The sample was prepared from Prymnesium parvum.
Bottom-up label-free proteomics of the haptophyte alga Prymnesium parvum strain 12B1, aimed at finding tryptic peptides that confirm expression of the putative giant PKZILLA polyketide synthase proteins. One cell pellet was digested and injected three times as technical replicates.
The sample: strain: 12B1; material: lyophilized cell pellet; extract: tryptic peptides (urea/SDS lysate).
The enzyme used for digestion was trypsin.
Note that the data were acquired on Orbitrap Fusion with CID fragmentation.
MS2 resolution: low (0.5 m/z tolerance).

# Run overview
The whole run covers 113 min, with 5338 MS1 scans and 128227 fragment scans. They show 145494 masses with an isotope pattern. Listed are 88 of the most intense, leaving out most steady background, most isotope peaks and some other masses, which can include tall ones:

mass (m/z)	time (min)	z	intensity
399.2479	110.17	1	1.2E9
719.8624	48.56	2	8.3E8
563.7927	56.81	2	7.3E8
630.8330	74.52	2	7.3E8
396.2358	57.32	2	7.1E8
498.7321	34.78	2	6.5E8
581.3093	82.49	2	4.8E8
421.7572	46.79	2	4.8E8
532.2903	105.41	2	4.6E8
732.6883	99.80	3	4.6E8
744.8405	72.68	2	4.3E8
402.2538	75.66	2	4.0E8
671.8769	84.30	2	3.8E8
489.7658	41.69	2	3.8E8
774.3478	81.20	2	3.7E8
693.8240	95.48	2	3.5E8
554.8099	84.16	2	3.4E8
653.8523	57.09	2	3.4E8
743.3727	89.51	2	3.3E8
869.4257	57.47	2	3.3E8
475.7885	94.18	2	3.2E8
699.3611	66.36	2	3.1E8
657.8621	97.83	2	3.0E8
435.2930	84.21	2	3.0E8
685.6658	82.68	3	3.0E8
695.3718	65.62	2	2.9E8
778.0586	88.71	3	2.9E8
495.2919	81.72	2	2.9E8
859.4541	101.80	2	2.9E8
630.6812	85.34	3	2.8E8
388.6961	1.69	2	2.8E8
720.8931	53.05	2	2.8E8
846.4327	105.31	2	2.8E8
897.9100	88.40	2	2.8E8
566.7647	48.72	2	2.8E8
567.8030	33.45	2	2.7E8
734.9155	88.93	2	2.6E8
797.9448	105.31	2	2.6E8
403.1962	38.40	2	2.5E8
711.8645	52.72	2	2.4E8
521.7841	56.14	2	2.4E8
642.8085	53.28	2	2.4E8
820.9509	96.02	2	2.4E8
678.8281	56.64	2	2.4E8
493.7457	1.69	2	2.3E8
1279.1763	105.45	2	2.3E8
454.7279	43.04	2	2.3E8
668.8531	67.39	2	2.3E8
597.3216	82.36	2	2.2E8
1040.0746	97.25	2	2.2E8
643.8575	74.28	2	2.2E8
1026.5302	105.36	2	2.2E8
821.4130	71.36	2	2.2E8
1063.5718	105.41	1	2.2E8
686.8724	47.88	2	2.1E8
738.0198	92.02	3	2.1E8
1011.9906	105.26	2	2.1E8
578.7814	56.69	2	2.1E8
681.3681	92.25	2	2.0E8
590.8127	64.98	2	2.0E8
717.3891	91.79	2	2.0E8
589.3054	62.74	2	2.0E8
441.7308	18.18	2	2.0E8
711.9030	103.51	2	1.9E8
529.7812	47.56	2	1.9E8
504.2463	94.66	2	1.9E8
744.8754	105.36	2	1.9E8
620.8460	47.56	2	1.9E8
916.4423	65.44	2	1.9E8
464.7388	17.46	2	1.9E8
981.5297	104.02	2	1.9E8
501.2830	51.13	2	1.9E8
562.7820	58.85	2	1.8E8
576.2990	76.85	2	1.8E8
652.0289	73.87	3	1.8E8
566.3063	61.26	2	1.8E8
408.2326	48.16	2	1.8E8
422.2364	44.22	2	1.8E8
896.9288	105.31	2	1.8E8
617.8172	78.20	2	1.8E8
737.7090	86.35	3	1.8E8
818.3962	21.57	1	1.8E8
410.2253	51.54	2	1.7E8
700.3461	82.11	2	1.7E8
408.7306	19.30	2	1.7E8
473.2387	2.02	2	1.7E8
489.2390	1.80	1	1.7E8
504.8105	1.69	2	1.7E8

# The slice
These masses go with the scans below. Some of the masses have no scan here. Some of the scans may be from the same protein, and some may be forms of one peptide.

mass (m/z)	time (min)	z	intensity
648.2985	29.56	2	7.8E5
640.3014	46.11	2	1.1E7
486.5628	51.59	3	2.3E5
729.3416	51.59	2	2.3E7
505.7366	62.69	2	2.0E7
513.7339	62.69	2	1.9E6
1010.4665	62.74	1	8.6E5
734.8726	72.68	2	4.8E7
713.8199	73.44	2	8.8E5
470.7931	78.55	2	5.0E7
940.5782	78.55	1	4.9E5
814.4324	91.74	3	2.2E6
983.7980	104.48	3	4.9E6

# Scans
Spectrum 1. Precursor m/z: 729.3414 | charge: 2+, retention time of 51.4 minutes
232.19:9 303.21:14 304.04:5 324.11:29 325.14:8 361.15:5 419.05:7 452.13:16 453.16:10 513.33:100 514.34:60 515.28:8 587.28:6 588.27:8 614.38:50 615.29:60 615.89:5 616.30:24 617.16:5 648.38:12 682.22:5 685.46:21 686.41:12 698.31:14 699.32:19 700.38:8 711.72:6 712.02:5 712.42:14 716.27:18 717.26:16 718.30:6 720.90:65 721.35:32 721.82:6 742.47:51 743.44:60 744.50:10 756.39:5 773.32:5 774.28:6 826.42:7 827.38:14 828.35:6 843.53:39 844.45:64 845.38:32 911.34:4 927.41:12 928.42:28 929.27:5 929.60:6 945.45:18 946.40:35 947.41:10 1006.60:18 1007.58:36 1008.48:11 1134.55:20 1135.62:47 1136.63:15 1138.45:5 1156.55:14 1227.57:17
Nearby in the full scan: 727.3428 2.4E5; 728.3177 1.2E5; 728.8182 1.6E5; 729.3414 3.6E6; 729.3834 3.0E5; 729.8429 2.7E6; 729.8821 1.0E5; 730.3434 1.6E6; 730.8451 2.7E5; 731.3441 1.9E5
Peaks accounted for:
232.19,y2 +GR
303.21,y3 +A
513.33,y5 +PI
614.38,y6 +T
685.46,y7 +A
742.47,y8 +G
843.53,y9 +T
1006.60,y10 +Y
1134.55,y11 +Q
324.11,b2 +YC[Carbamidomethyl]
452.13,b3 +Q
615.29,b4 +Y
716.27,b5 +T
773.32,b6 +G
844.45,b7 +A
945.45,b8 +T
698.31,b5-H2O
699.32,b5-NH3
756.39,b6-NH3
827.38,b7-NH3
927.41,b8-H2O
928.42,b8-NH3
1138.45,b10-NH3
587.28,a4
686.41,y7 iso1
700.38,b5-NH3 iso1
828.35,b7-NH3 iso1
845.38,b7 iso1
929.27,b8-NH3 iso1
Top candidate: YC[Carbamidomethyl]QYTGATPIAGR
Posterior probability: 99%
Lower-ranked matches: none
Source protein: Small ribosomal subunit protein uS2 (AB1Y20_013968, A0AB34IFM7)

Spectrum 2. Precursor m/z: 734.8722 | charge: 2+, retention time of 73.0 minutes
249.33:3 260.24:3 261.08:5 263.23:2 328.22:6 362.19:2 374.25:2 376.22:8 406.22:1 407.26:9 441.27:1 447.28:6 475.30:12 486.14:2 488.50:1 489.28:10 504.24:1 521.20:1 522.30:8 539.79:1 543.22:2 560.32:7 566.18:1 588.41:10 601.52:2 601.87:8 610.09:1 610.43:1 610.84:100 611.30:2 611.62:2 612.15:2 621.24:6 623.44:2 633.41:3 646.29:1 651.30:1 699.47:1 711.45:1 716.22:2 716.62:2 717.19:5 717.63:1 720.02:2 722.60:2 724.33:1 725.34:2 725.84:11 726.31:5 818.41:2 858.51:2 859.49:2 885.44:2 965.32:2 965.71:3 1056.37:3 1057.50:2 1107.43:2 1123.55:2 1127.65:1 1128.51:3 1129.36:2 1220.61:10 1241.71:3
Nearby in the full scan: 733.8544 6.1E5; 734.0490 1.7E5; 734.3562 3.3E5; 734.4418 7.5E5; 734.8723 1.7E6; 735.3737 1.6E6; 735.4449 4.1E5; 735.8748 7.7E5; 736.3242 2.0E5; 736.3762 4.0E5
Peaks accounted for:
261.08,y2 +NK
362.19,y3 +T
475.30,y4 +I
717.19,y6 +NQ
965.32,y8 +FT
1220.61,y11 +PGT
610.84,y11++
249.33,b2 +FT
1107.43,b10
601.87,y11-H2O++
328.22,b3-H2O
633.41,b6-H2O
725.84,prec-H2O++
Top candidate: FTPGTFTNQITNK
Posterior probability: 99%
Lower-ranked matches: none
Source protein: Small ribosomal subunit protein uS2 (AB1Y20_013968, A0AB34IFM7)

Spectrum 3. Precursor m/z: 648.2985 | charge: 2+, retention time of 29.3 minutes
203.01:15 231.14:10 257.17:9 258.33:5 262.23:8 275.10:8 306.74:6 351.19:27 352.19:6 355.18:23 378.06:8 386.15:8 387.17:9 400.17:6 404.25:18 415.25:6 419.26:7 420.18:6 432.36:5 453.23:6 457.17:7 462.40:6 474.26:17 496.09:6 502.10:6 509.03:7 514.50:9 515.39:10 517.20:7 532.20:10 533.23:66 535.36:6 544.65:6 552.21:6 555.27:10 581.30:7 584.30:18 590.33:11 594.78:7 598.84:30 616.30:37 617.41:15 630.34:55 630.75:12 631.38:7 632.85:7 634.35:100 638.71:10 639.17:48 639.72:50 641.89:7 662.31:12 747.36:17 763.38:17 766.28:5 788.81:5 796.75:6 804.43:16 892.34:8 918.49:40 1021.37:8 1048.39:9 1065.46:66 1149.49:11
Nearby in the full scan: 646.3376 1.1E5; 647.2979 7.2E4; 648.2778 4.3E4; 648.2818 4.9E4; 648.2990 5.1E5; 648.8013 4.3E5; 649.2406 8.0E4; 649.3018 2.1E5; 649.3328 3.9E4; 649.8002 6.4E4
Peaks accounted for:
275.10,y2 +QK
404.25,y3 +E
533.23,y4 +E
634.35,y5 +T
747.36,y6 +I
804.43,y7 +G
918.49,y8 +N
1065.46,y9 +M[Oxidation]
598.84,y10++ +M
231.14,b2 +VM
378.06,b3 +M[Oxidation]
662.31,b6 +NGI
763.38,b7 +T
892.34,b8 +E
1021.37,b9 +E
1149.49,b10 +Q
257.17,y2-H2O
386.15,y3-H2O
387.17,y3-NH3
1048.39,y9-NH3
474.26,b4-H2O
532.20,b5-NH3
203.01,a2
639.72,prec-H2O++
Top candidate: VMM[Oxidation]NGITEEQK
Posterior probability: 99%
Lower-ranked matches: none
Source protein: Small ribosomal subunit protein uS2 (AB1Y20_013968, A0AB34IFM7)

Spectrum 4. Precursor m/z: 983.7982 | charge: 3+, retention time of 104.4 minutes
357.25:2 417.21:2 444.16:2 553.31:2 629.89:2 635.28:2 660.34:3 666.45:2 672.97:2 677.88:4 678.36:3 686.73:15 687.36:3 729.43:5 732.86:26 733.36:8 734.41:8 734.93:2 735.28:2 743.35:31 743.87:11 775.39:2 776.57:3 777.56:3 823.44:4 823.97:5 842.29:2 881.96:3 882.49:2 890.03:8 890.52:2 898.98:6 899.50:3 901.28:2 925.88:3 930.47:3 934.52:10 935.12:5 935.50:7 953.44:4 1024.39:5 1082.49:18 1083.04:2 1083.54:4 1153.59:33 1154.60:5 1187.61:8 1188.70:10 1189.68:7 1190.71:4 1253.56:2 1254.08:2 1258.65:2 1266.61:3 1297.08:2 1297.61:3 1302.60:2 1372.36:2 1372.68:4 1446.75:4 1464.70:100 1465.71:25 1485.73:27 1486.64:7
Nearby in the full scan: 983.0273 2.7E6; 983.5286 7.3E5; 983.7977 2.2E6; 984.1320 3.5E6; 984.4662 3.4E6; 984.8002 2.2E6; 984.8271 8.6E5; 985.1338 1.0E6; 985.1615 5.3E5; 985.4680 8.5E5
Peaks accounted for:
357.25,y3 +PLK
660.34,y6 +TDS
775.39,y7 +D
1082.49,y9 +FC[Carbamidomethyl]
1153.59,y10 +A
1266.61,y11 +I
1464.70,y13 +PT
732.86,y13++
881.96,y16++ +ANI
553.31,b5
666.45,b6 +I
882.49,b8 +SE
953.44,b9 +A
1024.39,b10 +A
1187.61,b11 +Y
1258.65,b12 +A
1372.68,b13 +N
686.73,b13++
1485.73,b14 +I
743.35,b14++
898.98,b17++ +PTI
934.52,b18++ +A
1253.56,b23++
1297.08,b24++ +S
1446.75,y13-H2O
734.41,b14-H2O++
890.03,b17-H2O++
1154.60,y10 iso1
1465.71,y13 iso1
1486.64,b14 iso1
Top candidate: TDHQAISEAAYANIPTIAFC[Carbamidomethyl]DTDSPLK
Posterior probability: 99%
Lower-ranked matches: none
Source protein: Small ribosomal subunit protein uS2 (AB1Y20_013968, A0AB34IFM7)

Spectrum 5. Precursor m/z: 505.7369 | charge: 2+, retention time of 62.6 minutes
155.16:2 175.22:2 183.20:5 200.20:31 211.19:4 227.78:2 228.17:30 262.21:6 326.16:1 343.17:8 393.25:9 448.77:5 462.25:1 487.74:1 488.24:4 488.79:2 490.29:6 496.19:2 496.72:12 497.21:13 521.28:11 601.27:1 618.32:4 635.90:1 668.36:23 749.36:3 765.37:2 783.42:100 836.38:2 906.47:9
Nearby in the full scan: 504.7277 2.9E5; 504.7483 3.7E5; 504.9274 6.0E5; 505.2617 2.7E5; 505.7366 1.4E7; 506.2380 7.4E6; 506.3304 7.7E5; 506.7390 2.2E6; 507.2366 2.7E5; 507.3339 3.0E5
Peaks accounted for:
175.22,y1 +R
262.21,y2 +S
393.25,y3 +M
521.28,y4 +Q
668.36,y5 +F
783.42,y6 +D
448.77,y7++ +L
228.17,b2 +NL
343.17,b3 +D
490.29,b4 +F
618.32,b5 +Q
749.36,b6 +M
836.38,b7 +S
765.37,y6-H2O
211.19,b2-NH3
326.16,b3-NH3
601.27,b5-NH3
200.20,a2
496.72,prec-H2O++
Top candidate: NLDFQMSR
Posterior probability: 99%
Lower-ranked matches: none
Source protein: Small ribosomal subunit protein uS2 (AB1Y20_013968, A0AB34IFM7)

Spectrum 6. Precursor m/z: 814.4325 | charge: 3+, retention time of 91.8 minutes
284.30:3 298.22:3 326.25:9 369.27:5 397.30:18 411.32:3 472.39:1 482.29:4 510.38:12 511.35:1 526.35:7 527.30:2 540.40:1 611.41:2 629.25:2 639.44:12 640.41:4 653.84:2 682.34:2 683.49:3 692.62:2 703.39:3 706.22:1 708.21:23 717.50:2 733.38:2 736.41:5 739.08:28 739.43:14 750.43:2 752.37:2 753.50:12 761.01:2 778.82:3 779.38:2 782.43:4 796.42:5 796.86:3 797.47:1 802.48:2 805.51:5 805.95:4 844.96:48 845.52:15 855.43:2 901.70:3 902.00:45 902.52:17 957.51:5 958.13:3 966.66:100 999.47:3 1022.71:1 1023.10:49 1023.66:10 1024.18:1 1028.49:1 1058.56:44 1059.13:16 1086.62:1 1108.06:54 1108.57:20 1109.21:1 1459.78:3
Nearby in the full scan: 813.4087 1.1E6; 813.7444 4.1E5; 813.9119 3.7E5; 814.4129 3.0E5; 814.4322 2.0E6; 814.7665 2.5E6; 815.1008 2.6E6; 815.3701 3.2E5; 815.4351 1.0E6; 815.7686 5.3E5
Peaks accounted for:
653.84,y11++
703.39,y12++ +V
796.42,y14++ +AD
844.96,y15++ +P
902.00,y16++ +N
966.66,y17++ +E
1023.10,y18++ +I
1058.56,y19++ +A
1108.06,y20++ +V
739.08,y20+++
326.25,b3 +IIV
397.30,b4 +A
510.38,b5 +I
639.44,b6 +E
753.50,b7 +N
957.51,y17-H2O++
736.41,b7-NH3
298.22,a3
369.27,a4
611.41,a6
511.35,b5 iso1
640.41,b6 iso1
Top candidate: IIVAIENPADVC[Carbamidomethyl]VISARPYGQR
Posterior probability: 90%
Lower-ranked matches: none
Source protein: Small ribosomal subunit protein uS2 (AB1Y20_013968, A0AB34IFM7)

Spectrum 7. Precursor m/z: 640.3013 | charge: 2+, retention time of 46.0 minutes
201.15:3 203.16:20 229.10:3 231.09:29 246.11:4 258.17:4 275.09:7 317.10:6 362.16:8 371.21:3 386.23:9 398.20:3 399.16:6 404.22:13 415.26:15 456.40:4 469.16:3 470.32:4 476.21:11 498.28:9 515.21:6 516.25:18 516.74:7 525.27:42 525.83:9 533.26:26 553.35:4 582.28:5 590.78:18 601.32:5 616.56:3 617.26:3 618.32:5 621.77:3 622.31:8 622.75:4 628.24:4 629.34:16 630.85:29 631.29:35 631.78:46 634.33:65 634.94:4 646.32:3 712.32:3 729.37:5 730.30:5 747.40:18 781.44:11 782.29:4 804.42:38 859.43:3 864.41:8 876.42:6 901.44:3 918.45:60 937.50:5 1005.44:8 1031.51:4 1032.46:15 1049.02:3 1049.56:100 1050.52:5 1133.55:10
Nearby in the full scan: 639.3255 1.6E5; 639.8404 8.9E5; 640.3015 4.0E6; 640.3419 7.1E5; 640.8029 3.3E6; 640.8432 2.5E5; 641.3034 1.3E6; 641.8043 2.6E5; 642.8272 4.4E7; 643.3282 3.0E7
Relative to scan 3, the neutral mass is about 15.99 Da lighter. Shared peaks include scan 3's b2, y2, y3, y5, y7 and y8. Moved by the same mass: scan 3's b3 to 362.16, b6 to 646.32, b8 to 876.42, b9 to 1005.44, b10 to 1133.55.
Peaks accounted for:
275.09,y2 +QK
404.22,y3 +E
634.33,y5 +TE
804.42,y7 +GI
918.45,y8 +N
1049.56,y9 +M
525.27,y9++
590.78,y10++ +M
231.09,b2 +VM
362.16,b3 +M
476.21,b4 +N
646.32,b6 +GI
876.42,b8 +TE
1005.44,b9 +E
1133.55,b10 +Q
258.17,y2-NH3
386.23,y3-H2O
617.26,y5-NH3
901.44,y8-NH3
1031.51,y9-H2O
1032.46,y9-NH3
628.24,b6-H2O
629.34,b6-NH3
859.43,b8-NH3
203.16,a2
618.32,a6
516.25,b5-NH3 or y4-NH3
533.26,y4 or b5
747.40,y6 or b7
631.78,prec-H2O++
1050.52,y9 iso1
Top candidate: VMMNGITEEQK
Posterior probability: 99%
Lower-ranked matches: none
Source protein: Small ribosomal subunit protein uS2 (AB1Y20_013968, A0AB34IFM7)

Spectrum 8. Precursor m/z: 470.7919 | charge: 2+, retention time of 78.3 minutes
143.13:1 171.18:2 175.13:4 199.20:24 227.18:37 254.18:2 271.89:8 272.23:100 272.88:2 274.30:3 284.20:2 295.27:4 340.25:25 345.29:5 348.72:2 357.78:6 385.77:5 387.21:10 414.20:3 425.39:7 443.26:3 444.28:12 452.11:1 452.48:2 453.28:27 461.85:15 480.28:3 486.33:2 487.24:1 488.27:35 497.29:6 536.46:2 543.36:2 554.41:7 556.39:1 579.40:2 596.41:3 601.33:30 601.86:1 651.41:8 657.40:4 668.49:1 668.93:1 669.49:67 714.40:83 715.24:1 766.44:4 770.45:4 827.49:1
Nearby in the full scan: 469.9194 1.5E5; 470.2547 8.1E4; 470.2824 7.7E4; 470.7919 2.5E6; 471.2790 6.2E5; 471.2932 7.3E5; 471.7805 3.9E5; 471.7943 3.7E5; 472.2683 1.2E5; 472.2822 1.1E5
Peaks accounted for:
175.13,y1 +R
272.23,y2 +P
387.21,y3 +D
488.27,y4 +T
601.33,y5 +L
714.40,y6 +L
357.78,y6++
414.20,y7++ +L
227.18,b2 +LL
340.25,b3 +L
453.28,b4 +L
554.41,b5 +T
669.49,b6 +D
766.44,b7 +P
348.72,y6-H2O++
651.41,b6-H2O
199.20,a2
425.39,a4
461.85,prec-H2O++
715.24,y6 iso1
Top candidate: LLLLTDPR
Posterior probability: 99%
Lower-ranked matches: none
Source protein: Small ribosomal subunit protein uS2 (AB1Y20_013968, A0AB34IFM7)

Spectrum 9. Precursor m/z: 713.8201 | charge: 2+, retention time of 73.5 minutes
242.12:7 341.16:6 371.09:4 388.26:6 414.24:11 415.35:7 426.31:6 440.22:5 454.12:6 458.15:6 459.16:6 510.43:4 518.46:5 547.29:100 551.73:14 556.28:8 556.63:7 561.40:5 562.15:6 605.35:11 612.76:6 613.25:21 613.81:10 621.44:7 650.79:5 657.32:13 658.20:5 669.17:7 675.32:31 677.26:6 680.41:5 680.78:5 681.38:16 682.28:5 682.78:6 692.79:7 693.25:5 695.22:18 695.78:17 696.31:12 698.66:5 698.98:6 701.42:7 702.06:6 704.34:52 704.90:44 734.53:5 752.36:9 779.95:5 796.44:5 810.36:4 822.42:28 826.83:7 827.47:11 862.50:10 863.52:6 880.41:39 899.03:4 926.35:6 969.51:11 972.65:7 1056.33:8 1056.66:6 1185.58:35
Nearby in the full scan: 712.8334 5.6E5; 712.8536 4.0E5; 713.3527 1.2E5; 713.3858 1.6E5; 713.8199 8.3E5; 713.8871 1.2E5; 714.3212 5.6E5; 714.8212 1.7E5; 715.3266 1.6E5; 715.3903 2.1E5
Peaks accounted for:
547.29,y4
675.32,y5 +Q
822.42,y6 +F
969.51,y7 +F
1056.33,y8 +S
1185.58,y9 +E
242.12,b2 +IQ
371.09,b3 +E
458.15,b4 +S
605.35,b5 +F
752.36,b6 +F
880.41,b7 +Q
440.22,b4-H2O
734.53,b6-H2O
862.50,b7-H2O
657.32,y5-H2O or y10++
704.34,prec-H2O++
Top candidate: IQESFFQPC[Carbamidomethyl]DR
Posterior probability: 99%
Lower-ranked matches: none
Source protein: Homoserine kinase (AB1Y20_003236, A0AB34JCV2)

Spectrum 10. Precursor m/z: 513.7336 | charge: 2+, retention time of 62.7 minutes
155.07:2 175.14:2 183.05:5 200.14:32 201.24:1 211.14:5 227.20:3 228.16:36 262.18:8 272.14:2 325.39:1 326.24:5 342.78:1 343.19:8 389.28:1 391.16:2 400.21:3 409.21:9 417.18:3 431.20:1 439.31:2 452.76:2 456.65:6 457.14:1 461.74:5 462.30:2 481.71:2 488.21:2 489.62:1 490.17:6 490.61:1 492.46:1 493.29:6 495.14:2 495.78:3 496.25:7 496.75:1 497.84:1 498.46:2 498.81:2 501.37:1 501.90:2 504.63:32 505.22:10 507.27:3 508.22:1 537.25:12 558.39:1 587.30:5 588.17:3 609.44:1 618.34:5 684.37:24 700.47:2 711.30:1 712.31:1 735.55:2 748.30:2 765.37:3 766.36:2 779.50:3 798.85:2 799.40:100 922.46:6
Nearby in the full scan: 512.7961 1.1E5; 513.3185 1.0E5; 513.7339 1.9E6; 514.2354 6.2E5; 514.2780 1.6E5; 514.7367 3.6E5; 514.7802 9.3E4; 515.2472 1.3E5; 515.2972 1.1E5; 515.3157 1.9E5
Compared with scan 5, the neutral mass is about 15.99 Da heavier. Shared peaks include scan 5's b2, b3, b4, b5 and y2. Moved by the same mass: that scan's b6 to 765.37, y3 to 409.21, y4 to 537.25, y5 to 684.37, y6 to 799.40.
Peaks accounted for:
262.18,y2 +SR
409.21,y3 +M[Oxidation]
537.25,y4 +Q
684.37,y5 +F
799.40,y6 +D
400.21,y6++
456.65,y7++ +L
228.16,b2 +NL
343.19,b3 +D
490.17,b4 +F
618.34,b5 +Q
765.37,b6 +M[Oxidation]
211.14,b2-NH3
326.24,b3-NH3
748.30,b6-NH3
200.14,a2
504.63,prec-H2O++
Top candidate: NLDFQM[Oxidation]SR
Posterior probability: 99%
Lower-ranked matches: none
Source protein: Small ribosomal subunit protein uS2 (AB1Y20_013968, A0AB34IFM7)

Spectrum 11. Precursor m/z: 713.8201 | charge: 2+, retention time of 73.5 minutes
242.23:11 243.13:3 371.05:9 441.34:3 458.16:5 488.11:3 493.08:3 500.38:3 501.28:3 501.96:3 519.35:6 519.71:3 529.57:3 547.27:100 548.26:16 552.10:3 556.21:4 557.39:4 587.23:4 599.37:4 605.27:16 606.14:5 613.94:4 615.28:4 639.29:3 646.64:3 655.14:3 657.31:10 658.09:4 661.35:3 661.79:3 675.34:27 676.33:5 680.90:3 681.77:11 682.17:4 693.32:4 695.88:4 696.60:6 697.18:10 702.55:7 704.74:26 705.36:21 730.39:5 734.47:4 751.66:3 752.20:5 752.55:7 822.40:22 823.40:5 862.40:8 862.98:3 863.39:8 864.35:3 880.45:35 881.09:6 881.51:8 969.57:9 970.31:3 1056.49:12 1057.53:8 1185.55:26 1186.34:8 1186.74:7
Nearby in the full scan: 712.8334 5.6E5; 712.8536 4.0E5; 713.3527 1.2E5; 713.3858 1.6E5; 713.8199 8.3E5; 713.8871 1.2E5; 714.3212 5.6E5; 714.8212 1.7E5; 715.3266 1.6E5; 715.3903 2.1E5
Same precursor as scan 9 and at about the same time. Recurring here: that scan's b5, b7, y4, y5, y6, y7, y8 and y9.
Peaks accounted for:
547.27,y4
675.34,y5 +Q
822.40,y6 +F
969.57,y7 +F
1056.49,y8 +S
1185.55,y9 +E
242.23,b2 +IQ
371.05,b3 +E
605.27,b5 +SF
880.45,b7 +FQ
441.34,b4-NH3
587.23,b5-H2O
734.47,b6-H2O
862.40,b7-H2O
657.31,y5-H2O or y10++
704.74,prec-H2O++
548.26,y4 iso1
606.14,b5 iso1
676.33,y5 iso1
823.40,y6 iso1
1057.53,y8 iso1
Top candidate: IQESFFQPC[Carbamidomethyl]DR
Posterior probability: 99%
Lower-ranked matches: none
Source protein: Homoserine kinase (AB1Y20_003236, A0AB34JCV2)

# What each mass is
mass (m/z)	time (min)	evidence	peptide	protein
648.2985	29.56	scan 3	VMM[Oxidation]NGITEEQK	Small ribosomal subunit protein uS2 (A0AB34IFM7)
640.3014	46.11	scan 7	VMMNGITEEQK	Small ribosomal subunit protein uS2 (A0AB34IFM7)
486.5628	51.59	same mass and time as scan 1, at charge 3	YC[Carbamidomethyl]QYTGATPIAGR	Small ribosomal subunit protein uS2 (A0AB34IFM7)
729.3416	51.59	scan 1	YC[Carbamidomethyl]QYTGATPIAGR	Small ribosomal subunit protein uS2 (A0AB34IFM7)
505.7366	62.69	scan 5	NLDFQMSR	Small ribosomal subunit protein uS2 (A0AB34IFM7)
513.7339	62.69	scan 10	NLDFQM[Oxidation]SR	Small ribosomal subunit protein uS2 (A0AB34IFM7)
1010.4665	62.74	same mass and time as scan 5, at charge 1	NLDFQMSR	Small ribosomal subunit protein uS2 (A0AB34IFM7)
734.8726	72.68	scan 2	FTPGTFTNQITNK	Small ribosomal subunit protein uS2 (A0AB34IFM7)
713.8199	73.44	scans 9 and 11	IQESFFQPC[Carbamidomethyl]DR	Homoserine kinase (A0AB34JCV2)
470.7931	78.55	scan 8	LLLLTDPR	Small ribosomal subunit protein uS2 (A0AB34IFM7)
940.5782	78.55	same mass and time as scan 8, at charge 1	LLLLTDPR	Small ribosomal subunit protein uS2 (A0AB34IFM7)
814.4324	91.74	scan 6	IIVAIENPADVC[Carbamidomethyl]VISARPYGQR	Small ribosomal subunit protein uS2 (A0AB34IFM7)
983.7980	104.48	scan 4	TDHQAISEAAYANIPTIAFC[Carbamidomethyl]DTDSPLK	Small ribosomal subunit protein uS2 (A0AB34IFM7)

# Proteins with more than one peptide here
- Scans 1, 2, 3, 4, 5, 6, 7, 8 and 10: 7 peptides of Small ribosomal subunit protein uS2 (AB1Y20_013968, A0AB34IFM7). These scans cover residues 2-12, 30-37, 65-86, 91-116 and 122-156 of its 288 residues.